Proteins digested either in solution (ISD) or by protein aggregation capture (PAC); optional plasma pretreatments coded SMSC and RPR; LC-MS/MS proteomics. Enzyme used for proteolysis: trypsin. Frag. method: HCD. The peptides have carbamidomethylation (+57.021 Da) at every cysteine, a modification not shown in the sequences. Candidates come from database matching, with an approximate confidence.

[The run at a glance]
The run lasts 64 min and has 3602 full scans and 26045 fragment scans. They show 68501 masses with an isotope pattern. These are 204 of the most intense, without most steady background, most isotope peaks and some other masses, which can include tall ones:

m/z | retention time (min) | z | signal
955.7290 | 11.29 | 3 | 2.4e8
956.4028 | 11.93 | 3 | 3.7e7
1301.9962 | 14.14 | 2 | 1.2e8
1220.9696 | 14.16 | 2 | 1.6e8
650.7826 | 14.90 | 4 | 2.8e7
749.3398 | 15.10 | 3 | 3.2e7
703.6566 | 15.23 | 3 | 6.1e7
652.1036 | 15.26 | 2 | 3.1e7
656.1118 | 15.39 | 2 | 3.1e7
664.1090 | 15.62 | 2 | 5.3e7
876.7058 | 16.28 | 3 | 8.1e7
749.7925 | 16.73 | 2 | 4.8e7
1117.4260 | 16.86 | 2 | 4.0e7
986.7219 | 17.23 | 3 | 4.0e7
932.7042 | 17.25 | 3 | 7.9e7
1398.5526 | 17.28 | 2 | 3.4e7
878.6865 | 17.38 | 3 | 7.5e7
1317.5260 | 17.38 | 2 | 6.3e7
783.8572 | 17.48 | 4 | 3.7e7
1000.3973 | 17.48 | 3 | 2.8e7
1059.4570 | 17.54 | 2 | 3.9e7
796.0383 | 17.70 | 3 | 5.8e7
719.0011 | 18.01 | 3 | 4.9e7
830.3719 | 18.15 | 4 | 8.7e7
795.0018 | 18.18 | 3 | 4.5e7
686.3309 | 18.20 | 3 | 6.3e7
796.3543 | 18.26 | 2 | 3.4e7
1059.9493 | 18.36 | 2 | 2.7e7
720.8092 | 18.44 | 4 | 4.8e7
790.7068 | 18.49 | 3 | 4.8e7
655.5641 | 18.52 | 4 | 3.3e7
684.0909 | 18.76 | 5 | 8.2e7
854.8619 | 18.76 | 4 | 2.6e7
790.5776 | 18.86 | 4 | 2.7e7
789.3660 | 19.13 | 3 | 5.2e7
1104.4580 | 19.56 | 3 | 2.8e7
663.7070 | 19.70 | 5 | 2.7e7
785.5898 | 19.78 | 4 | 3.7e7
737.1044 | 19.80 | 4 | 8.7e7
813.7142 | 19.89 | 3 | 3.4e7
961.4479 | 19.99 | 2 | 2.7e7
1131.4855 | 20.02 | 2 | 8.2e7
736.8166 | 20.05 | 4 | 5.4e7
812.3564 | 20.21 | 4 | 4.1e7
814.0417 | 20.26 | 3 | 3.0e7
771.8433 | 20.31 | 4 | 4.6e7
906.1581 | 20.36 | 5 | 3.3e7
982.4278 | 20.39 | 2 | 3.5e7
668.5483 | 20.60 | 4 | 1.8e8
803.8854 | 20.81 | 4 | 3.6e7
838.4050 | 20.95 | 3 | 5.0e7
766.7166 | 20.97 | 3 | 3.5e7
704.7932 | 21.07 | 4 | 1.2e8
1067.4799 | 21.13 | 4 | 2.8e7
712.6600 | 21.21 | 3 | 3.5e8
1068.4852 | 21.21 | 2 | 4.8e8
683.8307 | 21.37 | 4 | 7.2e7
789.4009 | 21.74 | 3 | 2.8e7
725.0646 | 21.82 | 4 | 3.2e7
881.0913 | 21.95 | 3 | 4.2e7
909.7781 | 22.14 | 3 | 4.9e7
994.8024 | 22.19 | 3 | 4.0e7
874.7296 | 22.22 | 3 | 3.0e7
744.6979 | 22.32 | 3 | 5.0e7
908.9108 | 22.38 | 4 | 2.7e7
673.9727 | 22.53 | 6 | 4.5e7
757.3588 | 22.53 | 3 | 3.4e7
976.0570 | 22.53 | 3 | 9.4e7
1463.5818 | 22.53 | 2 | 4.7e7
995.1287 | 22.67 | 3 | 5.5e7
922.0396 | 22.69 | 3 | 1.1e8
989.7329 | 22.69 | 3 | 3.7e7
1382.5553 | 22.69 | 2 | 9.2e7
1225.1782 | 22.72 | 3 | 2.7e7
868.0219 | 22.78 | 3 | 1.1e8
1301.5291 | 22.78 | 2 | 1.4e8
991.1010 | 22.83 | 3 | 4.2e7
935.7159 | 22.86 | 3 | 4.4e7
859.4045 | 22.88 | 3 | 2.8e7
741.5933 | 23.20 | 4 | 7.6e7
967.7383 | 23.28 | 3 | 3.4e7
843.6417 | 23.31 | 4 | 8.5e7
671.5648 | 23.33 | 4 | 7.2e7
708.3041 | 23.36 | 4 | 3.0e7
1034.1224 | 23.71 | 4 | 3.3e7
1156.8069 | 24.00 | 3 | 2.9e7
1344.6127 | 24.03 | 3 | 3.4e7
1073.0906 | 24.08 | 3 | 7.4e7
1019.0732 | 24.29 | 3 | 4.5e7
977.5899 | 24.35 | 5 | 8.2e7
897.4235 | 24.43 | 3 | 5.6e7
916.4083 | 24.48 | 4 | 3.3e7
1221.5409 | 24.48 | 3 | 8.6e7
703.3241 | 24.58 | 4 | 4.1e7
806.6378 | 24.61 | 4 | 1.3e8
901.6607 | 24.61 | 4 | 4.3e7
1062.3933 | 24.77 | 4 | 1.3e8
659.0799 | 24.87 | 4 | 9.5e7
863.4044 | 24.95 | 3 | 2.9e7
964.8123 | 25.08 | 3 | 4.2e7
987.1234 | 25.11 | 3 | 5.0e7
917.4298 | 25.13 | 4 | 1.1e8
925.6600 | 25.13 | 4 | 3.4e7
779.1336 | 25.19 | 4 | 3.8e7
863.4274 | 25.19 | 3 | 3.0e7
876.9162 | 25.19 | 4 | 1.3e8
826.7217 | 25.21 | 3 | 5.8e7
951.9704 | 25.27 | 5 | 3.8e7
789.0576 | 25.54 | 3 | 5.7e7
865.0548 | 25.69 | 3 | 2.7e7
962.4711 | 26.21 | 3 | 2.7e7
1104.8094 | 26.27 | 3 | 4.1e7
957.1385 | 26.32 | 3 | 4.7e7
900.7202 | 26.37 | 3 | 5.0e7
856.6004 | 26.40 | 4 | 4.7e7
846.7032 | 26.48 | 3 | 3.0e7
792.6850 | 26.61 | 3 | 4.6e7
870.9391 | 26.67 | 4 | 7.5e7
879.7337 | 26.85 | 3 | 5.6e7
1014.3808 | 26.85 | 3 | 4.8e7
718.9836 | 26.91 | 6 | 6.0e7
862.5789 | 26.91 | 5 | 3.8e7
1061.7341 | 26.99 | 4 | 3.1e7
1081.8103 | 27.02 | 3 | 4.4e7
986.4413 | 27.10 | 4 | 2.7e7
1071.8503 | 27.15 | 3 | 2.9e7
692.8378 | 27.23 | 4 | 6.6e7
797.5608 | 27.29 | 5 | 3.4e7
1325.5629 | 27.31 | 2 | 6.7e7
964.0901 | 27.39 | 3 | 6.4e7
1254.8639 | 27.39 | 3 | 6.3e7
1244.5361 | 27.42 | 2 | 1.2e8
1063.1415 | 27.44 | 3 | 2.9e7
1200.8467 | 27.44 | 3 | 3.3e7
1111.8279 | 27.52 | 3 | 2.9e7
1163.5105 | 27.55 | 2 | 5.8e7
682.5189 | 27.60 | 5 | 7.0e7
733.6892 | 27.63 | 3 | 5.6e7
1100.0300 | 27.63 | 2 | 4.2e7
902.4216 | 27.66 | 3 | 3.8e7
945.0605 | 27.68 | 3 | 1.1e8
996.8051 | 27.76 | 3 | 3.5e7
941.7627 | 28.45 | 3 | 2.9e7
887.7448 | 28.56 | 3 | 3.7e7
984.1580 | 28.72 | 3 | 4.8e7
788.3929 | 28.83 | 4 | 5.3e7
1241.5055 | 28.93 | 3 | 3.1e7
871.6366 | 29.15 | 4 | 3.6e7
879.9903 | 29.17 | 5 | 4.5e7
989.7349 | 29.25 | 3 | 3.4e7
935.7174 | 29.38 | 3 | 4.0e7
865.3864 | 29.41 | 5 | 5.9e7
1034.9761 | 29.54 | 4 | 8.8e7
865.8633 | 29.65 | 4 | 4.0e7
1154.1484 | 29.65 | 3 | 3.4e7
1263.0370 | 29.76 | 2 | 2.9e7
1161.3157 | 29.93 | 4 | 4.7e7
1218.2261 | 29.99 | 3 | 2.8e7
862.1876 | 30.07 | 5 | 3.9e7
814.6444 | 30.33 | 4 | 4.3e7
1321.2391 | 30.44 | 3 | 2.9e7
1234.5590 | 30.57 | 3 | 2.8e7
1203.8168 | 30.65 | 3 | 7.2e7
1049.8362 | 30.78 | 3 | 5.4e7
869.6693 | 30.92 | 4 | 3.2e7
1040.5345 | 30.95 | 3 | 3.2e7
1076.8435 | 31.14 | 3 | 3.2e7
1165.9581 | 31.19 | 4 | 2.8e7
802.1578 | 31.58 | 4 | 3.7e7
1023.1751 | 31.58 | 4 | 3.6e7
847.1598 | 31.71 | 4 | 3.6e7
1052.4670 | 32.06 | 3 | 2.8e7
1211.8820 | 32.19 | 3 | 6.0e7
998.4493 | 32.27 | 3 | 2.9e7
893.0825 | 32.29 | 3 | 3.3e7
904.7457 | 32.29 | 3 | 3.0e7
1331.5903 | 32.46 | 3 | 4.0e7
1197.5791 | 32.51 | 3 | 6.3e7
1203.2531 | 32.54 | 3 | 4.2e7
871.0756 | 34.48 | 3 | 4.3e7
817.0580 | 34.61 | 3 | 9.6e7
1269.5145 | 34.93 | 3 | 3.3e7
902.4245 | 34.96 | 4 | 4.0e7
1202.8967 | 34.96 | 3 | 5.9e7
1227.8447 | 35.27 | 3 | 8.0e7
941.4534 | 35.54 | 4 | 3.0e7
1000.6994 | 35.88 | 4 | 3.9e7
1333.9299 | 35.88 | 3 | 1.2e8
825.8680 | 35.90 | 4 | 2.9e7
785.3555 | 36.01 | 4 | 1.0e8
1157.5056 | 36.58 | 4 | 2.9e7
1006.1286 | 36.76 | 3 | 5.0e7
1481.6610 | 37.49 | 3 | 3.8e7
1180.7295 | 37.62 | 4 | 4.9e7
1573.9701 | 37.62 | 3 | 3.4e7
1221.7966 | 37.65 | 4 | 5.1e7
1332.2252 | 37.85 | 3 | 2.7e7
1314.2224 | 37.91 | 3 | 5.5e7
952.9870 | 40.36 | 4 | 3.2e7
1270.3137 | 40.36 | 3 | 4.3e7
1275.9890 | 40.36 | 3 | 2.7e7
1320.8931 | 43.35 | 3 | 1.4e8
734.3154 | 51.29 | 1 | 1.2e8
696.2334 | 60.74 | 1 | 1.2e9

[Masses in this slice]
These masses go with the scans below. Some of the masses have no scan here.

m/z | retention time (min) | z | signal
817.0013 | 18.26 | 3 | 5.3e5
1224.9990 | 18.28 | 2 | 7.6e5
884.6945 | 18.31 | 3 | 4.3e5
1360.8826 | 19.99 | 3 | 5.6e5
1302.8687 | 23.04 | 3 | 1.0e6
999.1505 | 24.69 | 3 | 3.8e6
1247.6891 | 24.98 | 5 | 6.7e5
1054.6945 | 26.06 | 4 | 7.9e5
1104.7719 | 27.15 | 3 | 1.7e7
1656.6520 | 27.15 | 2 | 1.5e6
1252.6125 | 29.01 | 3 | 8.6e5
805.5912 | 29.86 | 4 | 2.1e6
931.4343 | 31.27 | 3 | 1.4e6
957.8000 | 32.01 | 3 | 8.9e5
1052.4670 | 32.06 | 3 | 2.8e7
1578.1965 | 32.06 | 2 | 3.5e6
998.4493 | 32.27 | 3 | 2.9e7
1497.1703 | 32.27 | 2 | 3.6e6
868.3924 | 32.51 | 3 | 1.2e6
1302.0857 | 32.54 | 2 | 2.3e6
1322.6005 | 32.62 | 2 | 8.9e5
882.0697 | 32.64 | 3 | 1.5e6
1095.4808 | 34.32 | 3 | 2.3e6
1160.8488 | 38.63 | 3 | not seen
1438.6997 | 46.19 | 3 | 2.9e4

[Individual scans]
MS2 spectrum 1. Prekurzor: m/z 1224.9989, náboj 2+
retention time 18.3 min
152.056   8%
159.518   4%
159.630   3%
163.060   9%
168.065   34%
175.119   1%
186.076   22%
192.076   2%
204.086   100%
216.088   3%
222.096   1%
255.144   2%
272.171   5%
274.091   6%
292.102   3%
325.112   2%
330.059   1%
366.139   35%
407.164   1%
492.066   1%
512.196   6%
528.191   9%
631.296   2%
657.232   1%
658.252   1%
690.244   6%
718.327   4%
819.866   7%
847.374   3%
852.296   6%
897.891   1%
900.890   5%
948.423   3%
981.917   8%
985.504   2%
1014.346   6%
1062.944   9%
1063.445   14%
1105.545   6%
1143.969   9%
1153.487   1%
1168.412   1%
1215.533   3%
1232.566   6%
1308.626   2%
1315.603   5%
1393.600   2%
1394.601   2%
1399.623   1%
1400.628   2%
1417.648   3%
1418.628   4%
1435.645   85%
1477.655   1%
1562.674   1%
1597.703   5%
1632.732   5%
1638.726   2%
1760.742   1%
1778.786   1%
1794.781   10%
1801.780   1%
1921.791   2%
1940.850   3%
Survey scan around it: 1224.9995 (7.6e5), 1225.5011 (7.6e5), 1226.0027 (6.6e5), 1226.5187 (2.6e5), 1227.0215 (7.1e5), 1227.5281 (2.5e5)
Best match: ANVTSENNMPR plus an N-glycan near 1216 Da; its composition is open - 90%
Peak assignments: 175.12 (y1 +R) | 272.17 (y2 +P) | 631.30 (y5 +NNM) | 847.37 (y7 +SE) | 948.42 (y8 +T) | 255.14 (y2-NH3) | 168.07 (ox HexNAc-2H2O) | 186.08 (ox HexNAc-H2O) | 204.09 (ox HexNAc) | 366.14 (ox HexHexNAc) | 528.19 (ox Hex2HexNAc) | 718.33 (Y1^2) | 819.87 (Y2^2) | 900.89 (Y3^2) | 981.92 (Y4^2) | 1062.94 (Y5^2) | 1232.57 (Y0) | 1435.65 (Y1) | 1638.73 (Y2) | 1063.45 (Y5^2+i)

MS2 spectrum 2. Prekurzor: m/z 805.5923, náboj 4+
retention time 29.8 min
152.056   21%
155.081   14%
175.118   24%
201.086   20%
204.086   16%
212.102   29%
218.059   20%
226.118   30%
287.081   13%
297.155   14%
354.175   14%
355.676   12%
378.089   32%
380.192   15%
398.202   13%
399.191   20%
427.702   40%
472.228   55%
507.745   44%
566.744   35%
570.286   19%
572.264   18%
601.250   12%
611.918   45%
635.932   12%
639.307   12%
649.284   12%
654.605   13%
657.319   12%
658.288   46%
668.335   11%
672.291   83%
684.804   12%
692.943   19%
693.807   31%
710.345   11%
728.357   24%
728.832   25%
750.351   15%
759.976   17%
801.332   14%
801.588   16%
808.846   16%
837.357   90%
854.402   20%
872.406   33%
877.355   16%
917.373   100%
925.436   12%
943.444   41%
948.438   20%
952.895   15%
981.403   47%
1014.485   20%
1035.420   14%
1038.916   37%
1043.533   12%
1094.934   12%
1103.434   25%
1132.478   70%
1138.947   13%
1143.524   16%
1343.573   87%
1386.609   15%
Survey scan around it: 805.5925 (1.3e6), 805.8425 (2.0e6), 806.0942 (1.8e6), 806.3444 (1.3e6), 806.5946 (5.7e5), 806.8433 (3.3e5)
Best match: PTGAATASASGAAEDGACGCLPNPGTFEECHR - 45% / TPGAATASASGAAEDGACGCLPNPGTFEECHR - 30% / anything else - 25%
Two adjacent residues could be the other way round.
Peak assignments (first sequence): 175.12 (y1 +R) | 601.25 (y4 +ECH) | 201.09 (y4^3) | 877.36 (y6 +FE) | 1035.42 (y8 +GT) | 1132.48 (y9 +P) | 566.74 (y9^2) | 1343.57 (y11 +PN) | 672.29 (y11^2) | 728.83 (y12^2 +L) | 808.85 (y13^2 +C) | 837.36 (y14^2 +G) | 917.37 (y15^2 +C) | 611.92 (y15^3) | 952.90 (y16^2 +A) | 981.40 (y17^2 +G) | 654.61 (y17^3) | 1038.92 (y18^2 +D) | 692.94 (y18^3) | 1103.43 (y19^2 +E) | 1138.95 (y20^2 +A) | 398.20 (b5) | 570.29 (b7 +TA) | 657.32 (b8 +S) | 728.36 (b9 +A) | 872.41 (b11 +SG) | 943.44 (b12 +A) | 1014.49 (b13 +A) | 1143.52 (b14 +E) | 1386.61 (b17 +DGA) | 380.19 (b5-H2O) | 639.31 (b8-H2O) | 710.35 (b9-H2O) | 854.40 (b11-H2O) | 925.44 (b12-H2O) | 801.33 (precursor-NH3^4) | 155.08 (internal-PG) | 212.10 (internal-PN) | 218.06 (internal-CG) | 378.09 (internal-CGC) | 801.59 (precursor-NH3^4+i)

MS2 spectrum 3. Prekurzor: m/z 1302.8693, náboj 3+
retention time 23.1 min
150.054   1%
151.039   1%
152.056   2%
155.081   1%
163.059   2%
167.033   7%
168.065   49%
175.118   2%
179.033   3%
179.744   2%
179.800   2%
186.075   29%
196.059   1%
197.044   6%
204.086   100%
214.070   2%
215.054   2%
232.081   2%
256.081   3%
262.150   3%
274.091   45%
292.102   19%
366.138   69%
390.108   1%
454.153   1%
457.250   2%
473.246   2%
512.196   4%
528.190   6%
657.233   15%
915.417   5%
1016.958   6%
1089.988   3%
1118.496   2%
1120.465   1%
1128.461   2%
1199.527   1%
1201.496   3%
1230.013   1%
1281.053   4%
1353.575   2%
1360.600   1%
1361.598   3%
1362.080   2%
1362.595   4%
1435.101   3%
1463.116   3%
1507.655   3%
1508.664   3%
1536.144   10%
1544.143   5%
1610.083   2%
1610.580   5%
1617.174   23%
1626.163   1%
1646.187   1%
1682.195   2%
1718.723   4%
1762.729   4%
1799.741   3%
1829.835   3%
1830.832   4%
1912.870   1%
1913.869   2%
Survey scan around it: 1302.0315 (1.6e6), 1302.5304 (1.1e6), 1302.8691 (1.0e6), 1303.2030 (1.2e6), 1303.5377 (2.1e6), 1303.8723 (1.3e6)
Best match: no reliable match

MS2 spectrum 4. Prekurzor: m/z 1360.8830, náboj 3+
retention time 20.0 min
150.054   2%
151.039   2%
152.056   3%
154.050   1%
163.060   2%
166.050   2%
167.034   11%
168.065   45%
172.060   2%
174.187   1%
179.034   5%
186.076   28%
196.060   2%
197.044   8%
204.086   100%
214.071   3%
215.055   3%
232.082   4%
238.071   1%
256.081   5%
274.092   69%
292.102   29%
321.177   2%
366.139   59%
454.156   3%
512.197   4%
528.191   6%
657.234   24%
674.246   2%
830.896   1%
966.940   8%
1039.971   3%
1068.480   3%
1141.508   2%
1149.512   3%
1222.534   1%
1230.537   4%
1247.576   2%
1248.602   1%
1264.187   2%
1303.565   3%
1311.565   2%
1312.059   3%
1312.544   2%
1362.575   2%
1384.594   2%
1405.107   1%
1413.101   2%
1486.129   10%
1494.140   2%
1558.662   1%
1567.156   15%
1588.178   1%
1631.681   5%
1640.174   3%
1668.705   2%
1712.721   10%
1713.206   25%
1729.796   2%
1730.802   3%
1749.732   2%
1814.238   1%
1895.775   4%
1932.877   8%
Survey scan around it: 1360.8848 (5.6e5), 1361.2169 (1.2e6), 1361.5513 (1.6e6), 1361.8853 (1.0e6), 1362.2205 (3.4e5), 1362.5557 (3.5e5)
Best match: none found

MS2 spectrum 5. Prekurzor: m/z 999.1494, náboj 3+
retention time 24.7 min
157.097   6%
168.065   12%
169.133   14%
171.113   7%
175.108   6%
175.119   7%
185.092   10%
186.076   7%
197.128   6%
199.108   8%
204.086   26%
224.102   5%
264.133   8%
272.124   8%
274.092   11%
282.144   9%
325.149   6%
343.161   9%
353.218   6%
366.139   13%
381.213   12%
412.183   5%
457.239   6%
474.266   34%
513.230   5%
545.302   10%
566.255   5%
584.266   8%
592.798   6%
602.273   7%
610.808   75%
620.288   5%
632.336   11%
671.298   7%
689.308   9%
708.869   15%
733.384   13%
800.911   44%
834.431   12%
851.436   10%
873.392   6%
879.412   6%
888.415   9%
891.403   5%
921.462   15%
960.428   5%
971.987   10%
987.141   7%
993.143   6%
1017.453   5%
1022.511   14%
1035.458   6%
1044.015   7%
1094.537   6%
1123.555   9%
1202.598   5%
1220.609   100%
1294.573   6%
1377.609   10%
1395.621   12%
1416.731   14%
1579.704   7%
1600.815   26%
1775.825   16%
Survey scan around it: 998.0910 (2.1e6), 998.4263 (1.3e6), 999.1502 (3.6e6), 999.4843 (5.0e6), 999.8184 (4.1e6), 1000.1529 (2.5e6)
Best match: TTSASTASTTSGPGSTPSPVPTTSTTSAPTTR - 99%
Peak assignments: 175.12 (y1 +R) | 474.27 (y4 +PTT) | 545.30 (y5 +A) | 632.34 (y6 +S) | 733.38 (y7 +T) | 834.43 (y8 +T) | 921.46 (y9 +S) | 1022.51 (y10 +T) | 1123.56 (y11 +T) | 1220.61 (y12 +P) | 610.81 (y12^2) | 1416.73 (y14 +PV) | 708.87 (y14^2) | 1600.82 (y16 +PS) | 800.91 (y16^2) | 851.44 (y17^2 +T) | 971.99 (y20^2 +PGS) | 1044.02 (y22^2 +SG) | 1094.54 (y23^2 +T) | 620.29 (b7) | 1294.57 (b15) | 1395.62 (b16 +T) | 1579.70 (b18 +PS) | 1775.83 (b20 +PV) | 457.24 (y4-NH3) | 1202.60 (y12-H2O) | 185.09 (b2-H2O) | 272.12 (b3-H2O) | 343.16 (b4-H2O) | 602.27 (b7-H2O) | 689.31 (b8-H2O) | 891.40 (b10-H2O) | 1035.46 (b12-H2O) | 1377.61 (b16-H2O) | 175.11 (a2) | 993.14 (precursor-H2O^3) | 169.13 (internal-PV-CO) | 171.11 (internal-TP-CO) | 197.13 (internal-PV) | 199.11 (internal-TP) | 264.13 (internal-PSP-H2O) | 282.14 (internal-PSP) | 381.21 (internal-PSPV)

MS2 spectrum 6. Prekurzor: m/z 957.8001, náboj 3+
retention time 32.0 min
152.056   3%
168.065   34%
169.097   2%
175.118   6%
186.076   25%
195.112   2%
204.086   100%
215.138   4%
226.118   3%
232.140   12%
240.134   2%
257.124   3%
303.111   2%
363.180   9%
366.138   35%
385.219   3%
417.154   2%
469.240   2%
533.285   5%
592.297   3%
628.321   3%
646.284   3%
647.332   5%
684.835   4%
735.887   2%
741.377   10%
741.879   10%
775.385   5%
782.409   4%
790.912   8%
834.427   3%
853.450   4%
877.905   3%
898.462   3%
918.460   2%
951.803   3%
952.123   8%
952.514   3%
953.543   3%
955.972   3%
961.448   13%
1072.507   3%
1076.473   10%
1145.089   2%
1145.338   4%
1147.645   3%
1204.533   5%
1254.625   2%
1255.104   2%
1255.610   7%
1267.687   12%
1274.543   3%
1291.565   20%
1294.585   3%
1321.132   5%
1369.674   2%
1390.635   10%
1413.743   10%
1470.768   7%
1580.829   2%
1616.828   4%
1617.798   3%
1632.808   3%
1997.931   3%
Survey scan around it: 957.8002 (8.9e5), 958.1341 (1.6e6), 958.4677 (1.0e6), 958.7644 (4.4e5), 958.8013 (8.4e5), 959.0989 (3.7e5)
Best match: KQQPTQAAVCAANIVSQDGEQNGLMGR - 99%
Peak assignments: 175.12 (y1 +R) | 232.14 (y2 +G) | 363.18 (y3 +M) | 533.29 (y5 +GL) | 647.33 (y6 +N) | 775.39 (y7 +Q) | 961.45 (y9 +GE) | 1076.47 (y10 +D) | 1204.53 (y11 +Q) | 1291.57 (y12 +S) | 646.28 (y12^2) | 1390.64 (y13 +V) | 385.22 (b3 +KQQ) | 782.41 (b7) | 853.45 (b8 +A) | 952.51 (b9 +V) | 592.30 (b11^2 +CA) | 1254.63 (b12 +A) | 684.84 (b13^2 +N) | 741.38 (b14^2 +I) | 1580.83 (b15 +V) | 790.91 (b15^2) | 834.43 (b16^2 +S) | 898.46 (b17^2 +Q) | 955.97 (b18^2 +D) | 1255.10 (b24^2) | 1274.54 (y12-NH3) | 240.13 (b2-NH3) | 952.12 (precursor-NH3^3) | 257.12 (internal-AAN) | 303.11 (internal-CAA) | 417.15 (internal-CAAN) | 469.24 (internal-PTQAA) | 741.88 (b14^2+i) | 1255.61 (b24^2+i)

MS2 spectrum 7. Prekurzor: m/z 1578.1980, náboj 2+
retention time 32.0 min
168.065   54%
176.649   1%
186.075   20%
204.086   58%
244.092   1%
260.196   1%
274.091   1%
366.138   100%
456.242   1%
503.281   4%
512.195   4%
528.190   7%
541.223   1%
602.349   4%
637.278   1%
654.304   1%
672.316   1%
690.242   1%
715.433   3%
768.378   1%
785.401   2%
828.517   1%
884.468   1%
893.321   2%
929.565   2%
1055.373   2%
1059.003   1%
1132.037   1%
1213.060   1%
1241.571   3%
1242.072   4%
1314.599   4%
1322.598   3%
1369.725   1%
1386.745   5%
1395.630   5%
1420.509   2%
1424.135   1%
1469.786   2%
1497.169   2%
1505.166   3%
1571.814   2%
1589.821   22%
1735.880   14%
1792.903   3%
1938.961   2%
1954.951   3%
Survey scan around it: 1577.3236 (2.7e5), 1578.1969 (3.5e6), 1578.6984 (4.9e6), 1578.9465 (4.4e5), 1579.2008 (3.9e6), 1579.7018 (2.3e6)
Best match: EVN(HexNAc4Hex5Fuc1)DTLLVNELK - 90%
Peak assignments: 260.20 (y2 +LK) | 503.28 (y4 +NE) | 602.35 (y5 +V) | 715.43 (y6 +L) | 828.52 (y7 +L) | 929.57 (y8 +T) | 672.32 (b6) | 785.40 (b7 +L) | 884.47 (b8 +V) | 541.22 (b5-H2O) | 654.30 (b6-H2O) | 768.38 (b7-NH3) | 168.07 (ox HexNAc-2H2O) | 186.08 (ox HexNAc-H2O) | 204.09 (ox HexNAc) | 366.14 (ox HexHexNAc) | 512.20 (ox HexHexNAcFuc) | 528.19 (ox Hex2HexNAc) | 1059.00 (Y4^2) | 1386.75 (Y0) | 1589.82 (Y1) | 1735.88 (Y1+Fuc) | 1792.90 (Y2) | 1938.96 (Y2+Fuc) | 1954.95 (Y3) | 244.09 (internal-NE) | 456.24 (internal-LVNE)

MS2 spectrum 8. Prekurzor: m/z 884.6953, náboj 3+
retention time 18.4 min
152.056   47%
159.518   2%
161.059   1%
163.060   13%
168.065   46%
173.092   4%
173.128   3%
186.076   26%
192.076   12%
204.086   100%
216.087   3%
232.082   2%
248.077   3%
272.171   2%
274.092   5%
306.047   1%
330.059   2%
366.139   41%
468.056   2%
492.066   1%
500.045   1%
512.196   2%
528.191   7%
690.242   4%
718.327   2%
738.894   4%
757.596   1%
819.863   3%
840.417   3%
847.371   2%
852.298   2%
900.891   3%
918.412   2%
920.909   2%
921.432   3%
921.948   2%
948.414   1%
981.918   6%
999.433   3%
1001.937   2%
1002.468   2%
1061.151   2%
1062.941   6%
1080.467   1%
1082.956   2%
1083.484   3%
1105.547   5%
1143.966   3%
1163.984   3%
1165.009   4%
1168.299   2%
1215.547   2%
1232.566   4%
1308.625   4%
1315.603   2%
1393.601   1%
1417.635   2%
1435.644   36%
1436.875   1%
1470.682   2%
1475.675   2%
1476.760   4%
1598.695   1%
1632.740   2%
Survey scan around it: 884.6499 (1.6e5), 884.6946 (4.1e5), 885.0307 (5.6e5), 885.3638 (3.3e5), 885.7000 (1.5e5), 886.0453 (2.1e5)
Best match: ANVTSENNMPR with an N-glycan of about 1420 Da, composition not settled - 90%
Peak assignments: 272.17 (y2 +PR) | 847.37 (y7) | 948.41 (y8 +T) | 168.07 (ox HexNAc-2H2O) | 186.08 (ox HexNAc-H2O) | 204.09 (ox HexNAc) | 366.14 (ox HexHexNAc) | 528.19 (ox Hex2HexNAc) | 718.33 (Y1^2) | 819.86 (Y2^2) | 900.89 (Y3^2) | 981.92 (Y4^2) | 1062.94 (Y5^2) | 1232.57 (Y0) | 1435.64 (Y1)

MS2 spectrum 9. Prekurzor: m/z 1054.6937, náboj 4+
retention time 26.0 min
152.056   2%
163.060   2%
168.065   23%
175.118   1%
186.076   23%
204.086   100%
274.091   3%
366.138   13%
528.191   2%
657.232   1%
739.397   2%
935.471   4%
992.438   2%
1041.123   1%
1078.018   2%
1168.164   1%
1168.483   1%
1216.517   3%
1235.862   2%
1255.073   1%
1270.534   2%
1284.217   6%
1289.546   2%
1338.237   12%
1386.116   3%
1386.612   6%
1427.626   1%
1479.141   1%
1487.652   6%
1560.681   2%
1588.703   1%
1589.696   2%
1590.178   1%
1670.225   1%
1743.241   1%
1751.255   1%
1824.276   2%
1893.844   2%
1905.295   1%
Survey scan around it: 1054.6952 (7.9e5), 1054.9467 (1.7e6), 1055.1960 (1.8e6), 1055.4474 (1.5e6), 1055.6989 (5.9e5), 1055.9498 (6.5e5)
Best match: no peptide assigned

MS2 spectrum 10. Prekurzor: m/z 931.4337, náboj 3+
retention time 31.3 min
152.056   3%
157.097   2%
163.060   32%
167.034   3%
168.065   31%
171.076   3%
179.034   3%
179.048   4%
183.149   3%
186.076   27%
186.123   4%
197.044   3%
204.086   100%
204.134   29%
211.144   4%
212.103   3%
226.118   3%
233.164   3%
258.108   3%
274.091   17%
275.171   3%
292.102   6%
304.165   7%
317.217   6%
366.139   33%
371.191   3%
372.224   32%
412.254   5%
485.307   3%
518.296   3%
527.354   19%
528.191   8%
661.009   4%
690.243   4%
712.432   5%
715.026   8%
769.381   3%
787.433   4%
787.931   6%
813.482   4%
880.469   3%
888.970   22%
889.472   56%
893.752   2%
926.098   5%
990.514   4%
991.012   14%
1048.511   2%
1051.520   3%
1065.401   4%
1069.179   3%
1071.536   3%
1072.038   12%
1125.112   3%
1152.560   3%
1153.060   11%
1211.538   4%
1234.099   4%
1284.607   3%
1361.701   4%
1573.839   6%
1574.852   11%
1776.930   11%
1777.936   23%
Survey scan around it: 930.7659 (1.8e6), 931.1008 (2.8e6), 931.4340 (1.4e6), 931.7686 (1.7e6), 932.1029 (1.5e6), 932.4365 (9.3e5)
Best match: GVFITNETGQPLIGK plus an N-glycan near 1216 Da; its composition is open, taking the precursor as the M+2 isotope peak - 90%
Peak assignments: 204.13 (y2 +GK) | 317.22 (y3 +I) | 527.35 (y5 +PL) | 712.43 (y7 +GQ) | 813.48 (y8 +T) | 157.10 (b2 +GV) | 304.17 (b3 +F) | 518.30 (b5 +IT) | 186.12 (y2-H2O) | 168.07 (ox HexNAc-2H2O) | 186.08 (ox HexNAc-H2O) | 204.09 (ox HexNAc) | 366.14 (ox HexHexNAc) | 528.19 (ox Hex2HexNAc) | 787.43 (Y0^2) | 888.97 (Y1^2) | 990.51 (Y2^2) | 1071.54 (Y3^2) | 1152.56 (Y4^2) | 1776.93 (Y1) | 183.15 (internal-PL-CO) | 211.14 (internal-PL) | 226.12 (internal-QP) | 787.93 (Y0^2+i)

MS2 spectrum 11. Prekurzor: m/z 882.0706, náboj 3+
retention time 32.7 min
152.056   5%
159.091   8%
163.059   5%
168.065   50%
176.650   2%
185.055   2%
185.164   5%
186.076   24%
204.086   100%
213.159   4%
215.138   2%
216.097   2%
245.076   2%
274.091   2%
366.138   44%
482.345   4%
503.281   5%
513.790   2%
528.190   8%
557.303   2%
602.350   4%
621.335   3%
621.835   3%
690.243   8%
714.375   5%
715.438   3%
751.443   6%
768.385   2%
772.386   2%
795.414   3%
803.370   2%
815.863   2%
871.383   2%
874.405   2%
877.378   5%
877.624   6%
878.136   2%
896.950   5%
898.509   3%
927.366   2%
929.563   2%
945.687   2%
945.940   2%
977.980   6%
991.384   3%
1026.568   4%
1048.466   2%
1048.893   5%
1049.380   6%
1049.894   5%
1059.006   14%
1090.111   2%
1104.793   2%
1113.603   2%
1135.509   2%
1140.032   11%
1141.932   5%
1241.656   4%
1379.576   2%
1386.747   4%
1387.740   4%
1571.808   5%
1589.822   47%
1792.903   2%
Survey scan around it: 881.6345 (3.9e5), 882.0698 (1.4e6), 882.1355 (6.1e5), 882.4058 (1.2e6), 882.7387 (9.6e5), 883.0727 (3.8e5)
Best match: EVN(HexNAc3Hex4)DTLLVNELK - 90%
Peak assignments: 503.28 (y4) | 602.35 (y5 +V) | 715.44 (y6 +L) | 929.56 (y8 +TL) | 1026.57 (y9-H2O) | 513.79 (y9-H2O^2) | 768.39 (b7-NH3) | 168.07 (ox HexNAc-2H2O) | 186.08 (ox HexNAc-H2O) | 204.09 (ox HexNAc) | 366.14 (ox HexHexNAc) | 528.19 (ox Hex2HexNAc) | 795.41 (Y1^2) | 896.95 (Y2^2) | 977.98 (Y3^2) | 1059.01 (Y4^2) | 1140.03 (Y5^2) | 1386.75 (Y0) | 1589.82 (Y1) | 1792.90 (Y2) | 185.16 (internal-LV-CO) | 213.16 (internal-LV) | 215.14 (internal-TL) | 1387.74 (Y0+i)

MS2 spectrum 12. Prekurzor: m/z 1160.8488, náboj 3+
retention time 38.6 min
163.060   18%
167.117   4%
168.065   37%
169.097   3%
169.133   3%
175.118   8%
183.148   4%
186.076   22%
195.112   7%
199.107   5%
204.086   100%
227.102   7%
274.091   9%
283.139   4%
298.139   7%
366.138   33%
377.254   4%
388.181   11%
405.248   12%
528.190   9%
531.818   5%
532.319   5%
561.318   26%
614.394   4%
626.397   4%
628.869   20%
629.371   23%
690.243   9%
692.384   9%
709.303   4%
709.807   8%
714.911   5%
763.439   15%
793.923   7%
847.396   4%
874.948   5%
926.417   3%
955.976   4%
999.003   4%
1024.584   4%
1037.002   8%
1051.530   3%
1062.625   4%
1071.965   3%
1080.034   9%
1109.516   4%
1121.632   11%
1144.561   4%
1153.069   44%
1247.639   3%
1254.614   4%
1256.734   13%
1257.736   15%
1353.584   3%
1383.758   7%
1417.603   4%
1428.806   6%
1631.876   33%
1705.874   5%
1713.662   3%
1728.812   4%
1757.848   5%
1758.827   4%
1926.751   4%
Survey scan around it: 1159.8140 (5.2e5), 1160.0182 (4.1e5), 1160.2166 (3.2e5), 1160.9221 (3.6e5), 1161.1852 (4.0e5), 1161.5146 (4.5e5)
Best match: no peptide assigned

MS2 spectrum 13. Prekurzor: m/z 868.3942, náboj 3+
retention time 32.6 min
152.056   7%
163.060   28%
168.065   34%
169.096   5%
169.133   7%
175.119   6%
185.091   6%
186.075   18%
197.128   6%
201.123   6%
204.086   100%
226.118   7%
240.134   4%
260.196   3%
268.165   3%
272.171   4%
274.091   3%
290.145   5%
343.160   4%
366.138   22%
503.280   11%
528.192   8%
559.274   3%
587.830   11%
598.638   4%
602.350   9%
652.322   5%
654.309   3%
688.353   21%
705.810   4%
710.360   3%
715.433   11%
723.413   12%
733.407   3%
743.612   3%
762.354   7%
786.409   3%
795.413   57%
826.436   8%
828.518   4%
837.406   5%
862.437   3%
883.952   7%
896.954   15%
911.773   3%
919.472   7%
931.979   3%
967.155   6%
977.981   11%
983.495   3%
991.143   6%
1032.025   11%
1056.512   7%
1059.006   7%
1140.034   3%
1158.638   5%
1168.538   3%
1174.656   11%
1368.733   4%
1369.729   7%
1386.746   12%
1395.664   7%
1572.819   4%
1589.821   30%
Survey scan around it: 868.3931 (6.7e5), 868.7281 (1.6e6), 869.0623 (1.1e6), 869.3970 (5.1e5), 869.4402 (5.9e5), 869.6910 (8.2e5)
Best match: EVN(HexNAc2Hex5)DTLLVNELK - 90%
Peak assignments: 260.20 (y2 +LK) | 503.28 (y4 +NE) | 602.35 (y5 +V) | 715.43 (y6 +L) | 828.52 (y7 +L) | 1158.64 (y10 +NDT) | 343.16 (b3 +EVN) | 654.31 (b6-H2O) | 201.12 (a2) | 168.07 (ox HexNAc-2H2O) | 186.08 (ox HexNAc-H2O) | 204.09 (ox HexNAc) | 366.14 (ox HexHexNAc) | 528.19 (ox Hex2HexNAc) | 652.32 (Y3^3) | 795.41 (Y1^2) | 896.95 (Y2^2) | 977.98 (Y3^2) | 1059.01 (Y4^2) | 1140.03 (Y5^2) | 1386.75 (Y0) | 1589.82 (Y1)

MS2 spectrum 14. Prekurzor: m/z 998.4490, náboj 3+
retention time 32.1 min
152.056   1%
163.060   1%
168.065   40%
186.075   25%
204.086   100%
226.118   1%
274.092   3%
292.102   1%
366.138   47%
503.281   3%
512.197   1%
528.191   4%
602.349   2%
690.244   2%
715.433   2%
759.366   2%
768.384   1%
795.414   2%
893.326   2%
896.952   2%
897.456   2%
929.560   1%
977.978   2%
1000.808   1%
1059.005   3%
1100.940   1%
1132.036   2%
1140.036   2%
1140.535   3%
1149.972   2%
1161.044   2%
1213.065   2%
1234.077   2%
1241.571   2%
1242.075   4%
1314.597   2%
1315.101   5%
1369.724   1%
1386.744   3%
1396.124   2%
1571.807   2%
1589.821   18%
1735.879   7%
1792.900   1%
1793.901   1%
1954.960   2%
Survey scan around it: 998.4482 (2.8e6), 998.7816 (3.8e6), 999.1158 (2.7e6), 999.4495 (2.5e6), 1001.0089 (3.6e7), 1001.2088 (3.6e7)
Best match: EVNDTLLVNELK, glycosylated (about 1607 Da of glycan, composition uncertain) - 90%
Peak assignments: 503.28 (y4) | 602.35 (y5 +V) | 715.43 (y6 +L) | 929.56 (y8 +TL) | 768.38 (b7-NH3) | 168.07 (ox HexNAc-2H2O) | 186.08 (ox HexNAc-H2O) | 204.09 (ox HexNAc) | 366.14 (ox HexHexNAc) | 512.20 (ox HexHexNAcFuc) | 528.19 (ox Hex2HexNAc) | 795.41 (Y1^2) | 896.95 (Y2^2) | 977.98 (Y3^2) | 1059.01 (Y4^2) | 1140.04 (Y5^2) | 1386.74 (Y0) | 1589.82 (Y1) | 1735.88 (Y1+Fuc) | 1792.90 (Y2) | 1954.96 (Y3) | 897.46 (Y2^2+i) | 1140.54 (Y5^2+i) | 1793.90 (Y2+i)

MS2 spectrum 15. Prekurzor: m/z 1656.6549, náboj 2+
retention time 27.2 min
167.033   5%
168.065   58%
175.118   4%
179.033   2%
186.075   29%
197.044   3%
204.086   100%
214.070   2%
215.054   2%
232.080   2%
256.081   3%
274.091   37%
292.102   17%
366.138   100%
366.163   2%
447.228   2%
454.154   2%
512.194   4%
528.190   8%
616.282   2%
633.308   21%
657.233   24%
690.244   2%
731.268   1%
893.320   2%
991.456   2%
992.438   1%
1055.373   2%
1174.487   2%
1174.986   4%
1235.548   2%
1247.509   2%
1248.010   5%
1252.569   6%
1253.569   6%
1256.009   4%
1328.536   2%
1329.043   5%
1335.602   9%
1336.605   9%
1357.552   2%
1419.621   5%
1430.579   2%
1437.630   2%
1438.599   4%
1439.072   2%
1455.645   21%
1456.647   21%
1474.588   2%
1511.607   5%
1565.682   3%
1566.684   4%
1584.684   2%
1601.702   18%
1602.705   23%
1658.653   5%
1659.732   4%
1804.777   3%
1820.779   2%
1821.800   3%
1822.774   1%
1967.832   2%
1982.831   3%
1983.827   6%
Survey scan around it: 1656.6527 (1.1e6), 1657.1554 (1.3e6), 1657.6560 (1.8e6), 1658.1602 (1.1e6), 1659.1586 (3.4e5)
Best match: N(HexNAc4Hex5Fuc1NeuAc1)FTAADWGQSR - 90%
Peak assignments: 175.12 (y1 +R) | 447.23 (y4 +GQS) | 633.31 (y5 +W) | 991.46 (y9) | 616.28 (y5-NH3) | 366.16 (y6-NH3^2) | 168.07 (ox HexNAc-2H2O) | 186.08 (ox HexNAc-H2O) | 204.09 (ox HexNAc) | 274.09 (ox NeuAc-H2O) | 292.10 (ox NeuAc) | 366.14 (ox HexHexNAc) | 512.19 (ox HexHexNAcFuc) | 528.19 (ox Hex2HexNAc) | 657.23 (ox HexHexNAcNeuAc) | 1252.57 (Y0) | 1455.65 (Y1) | 1601.70 (Y1+Fuc) | 1804.78 (Y2+Fuc) | 1820.78 (Y3) | 1982.83 (Y4) | 1253.57 (Y0+i) | 1456.65 (Y1+i) | 1602.71 (Y1+Fuc+i) | 1983.83 (Y4+i)

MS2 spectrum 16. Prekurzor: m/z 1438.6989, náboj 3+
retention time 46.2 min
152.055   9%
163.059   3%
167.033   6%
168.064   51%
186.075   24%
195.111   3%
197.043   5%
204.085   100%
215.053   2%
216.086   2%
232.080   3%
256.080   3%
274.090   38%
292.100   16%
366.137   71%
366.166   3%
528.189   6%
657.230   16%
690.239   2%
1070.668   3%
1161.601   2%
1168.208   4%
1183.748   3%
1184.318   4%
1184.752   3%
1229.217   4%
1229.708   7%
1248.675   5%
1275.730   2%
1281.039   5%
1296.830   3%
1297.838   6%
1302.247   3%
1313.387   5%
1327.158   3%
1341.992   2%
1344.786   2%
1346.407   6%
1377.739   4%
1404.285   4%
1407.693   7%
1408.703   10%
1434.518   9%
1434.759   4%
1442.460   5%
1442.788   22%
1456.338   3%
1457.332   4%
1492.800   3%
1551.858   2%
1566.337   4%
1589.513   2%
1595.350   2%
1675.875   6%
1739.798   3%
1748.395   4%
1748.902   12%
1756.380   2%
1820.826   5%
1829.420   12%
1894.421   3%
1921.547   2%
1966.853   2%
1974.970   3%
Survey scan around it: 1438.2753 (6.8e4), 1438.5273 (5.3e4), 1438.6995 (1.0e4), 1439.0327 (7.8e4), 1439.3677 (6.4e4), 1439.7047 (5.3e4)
Best match: no peptide assigned

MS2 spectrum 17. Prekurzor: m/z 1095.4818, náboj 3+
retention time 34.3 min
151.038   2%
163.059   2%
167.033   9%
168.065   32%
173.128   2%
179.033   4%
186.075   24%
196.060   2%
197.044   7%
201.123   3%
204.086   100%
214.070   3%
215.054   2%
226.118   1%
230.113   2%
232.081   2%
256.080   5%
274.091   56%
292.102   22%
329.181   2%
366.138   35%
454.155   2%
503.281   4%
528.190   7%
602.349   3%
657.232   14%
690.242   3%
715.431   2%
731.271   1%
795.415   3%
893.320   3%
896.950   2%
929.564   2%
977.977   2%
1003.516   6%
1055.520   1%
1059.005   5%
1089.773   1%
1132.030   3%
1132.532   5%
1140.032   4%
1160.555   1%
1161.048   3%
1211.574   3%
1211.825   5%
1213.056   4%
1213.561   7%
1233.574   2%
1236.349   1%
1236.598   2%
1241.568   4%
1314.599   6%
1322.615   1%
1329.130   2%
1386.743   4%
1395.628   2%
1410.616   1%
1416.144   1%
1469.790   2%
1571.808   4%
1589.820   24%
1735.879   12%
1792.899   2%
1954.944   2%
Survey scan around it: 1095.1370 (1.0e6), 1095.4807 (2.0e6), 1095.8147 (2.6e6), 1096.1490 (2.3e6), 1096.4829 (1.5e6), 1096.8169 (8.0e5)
Best match: EVN(HexNAc4Hex4Fuc1NeuAc1)DTLLVNELK - 90%
Peak assignments: 503.28 (y4) | 602.35 (y5 +V) | 715.43 (y6 +L) | 929.56 (y8 +TL) | 201.12 (a2) | 168.07 (ox HexNAc-2H2O) | 186.08 (ox HexNAc-H2O) | 204.09 (ox HexNAc) | 274.09 (ox NeuAc-H2O) | 292.10 (ox NeuAc) | 366.14 (ox HexHexNAc) | 528.19 (ox Hex2HexNAc) | 657.23 (ox HexHexNAcNeuAc) | 795.42 (Y1^2) | 896.95 (Y2^2) | 977.98 (Y3^2) | 1059.01 (Y4^2) | 1140.03 (Y5^2) | 1386.74 (Y0) | 1589.82 (Y1) | 1735.88 (Y1+Fuc) | 1792.90 (Y2) | 1954.94 (Y3)

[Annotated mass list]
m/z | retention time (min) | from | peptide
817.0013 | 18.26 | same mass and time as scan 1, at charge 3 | ANVTSENNMPR with an N-glycan of about 1216 Da, composition not settled
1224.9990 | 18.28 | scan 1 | ANVTSENNMPR, glycosylated (about 1216 Da of glycan, composition uncertain)
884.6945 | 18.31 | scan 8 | ANVTSENNMPR with an N-glycan of about 1420 Da, composition not settled
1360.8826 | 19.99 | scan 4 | unassigned
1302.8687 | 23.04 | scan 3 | unassigned
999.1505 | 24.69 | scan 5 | TTSASTASTTSGPGSTPSPVPTTSTTSAPTTR
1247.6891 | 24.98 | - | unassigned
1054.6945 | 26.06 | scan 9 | unassigned
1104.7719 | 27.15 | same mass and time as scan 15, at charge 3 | N(HexNAc4Hex5Fuc1NeuAc1)FTAADWGQSR
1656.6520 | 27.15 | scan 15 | N(HexNAc4Hex5Fuc1NeuAc1)FTAADWGQSR
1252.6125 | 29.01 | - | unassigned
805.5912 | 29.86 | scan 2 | PTGAATASASGAAEDGACGCLPNPGTFEECHR (only a guess)
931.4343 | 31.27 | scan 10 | GVFITNETGQPLIGK, glycosylated (about 1216 Da of glycan, composition uncertain), taking the precursor as the M+2 isotope peak
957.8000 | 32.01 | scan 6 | KQQPTQAAVCAANIVSQDGEQNGLMGR
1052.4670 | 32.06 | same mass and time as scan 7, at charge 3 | EVN(HexNAc4Hex5Fuc1)DTLLVNELK
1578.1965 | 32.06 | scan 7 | EVN(HexNAc4Hex5Fuc1)DTLLVNELK
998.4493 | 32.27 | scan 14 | EVNDTLLVNELK with an N-glycan of about 1607 Da, composition not settled
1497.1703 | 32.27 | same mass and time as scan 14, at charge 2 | EVNDTLLVNELK plus an N-glycan near 1607 Da; its composition is open
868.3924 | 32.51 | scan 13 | EVN(HexNAc2Hex5)DTLLVNELK
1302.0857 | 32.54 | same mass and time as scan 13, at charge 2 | EVN(HexNAc2Hex5)DTLLVNELK
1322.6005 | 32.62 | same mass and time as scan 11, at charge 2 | EVN(HexNAc3Hex4)DTLLVNELK
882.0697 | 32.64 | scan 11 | EVN(HexNAc3Hex4)DTLLVNELK
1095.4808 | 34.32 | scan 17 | EVN(HexNAc4Hex4Fuc1NeuAc1)DTLLVNELK
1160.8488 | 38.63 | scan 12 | unassigned
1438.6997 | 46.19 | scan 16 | unassigned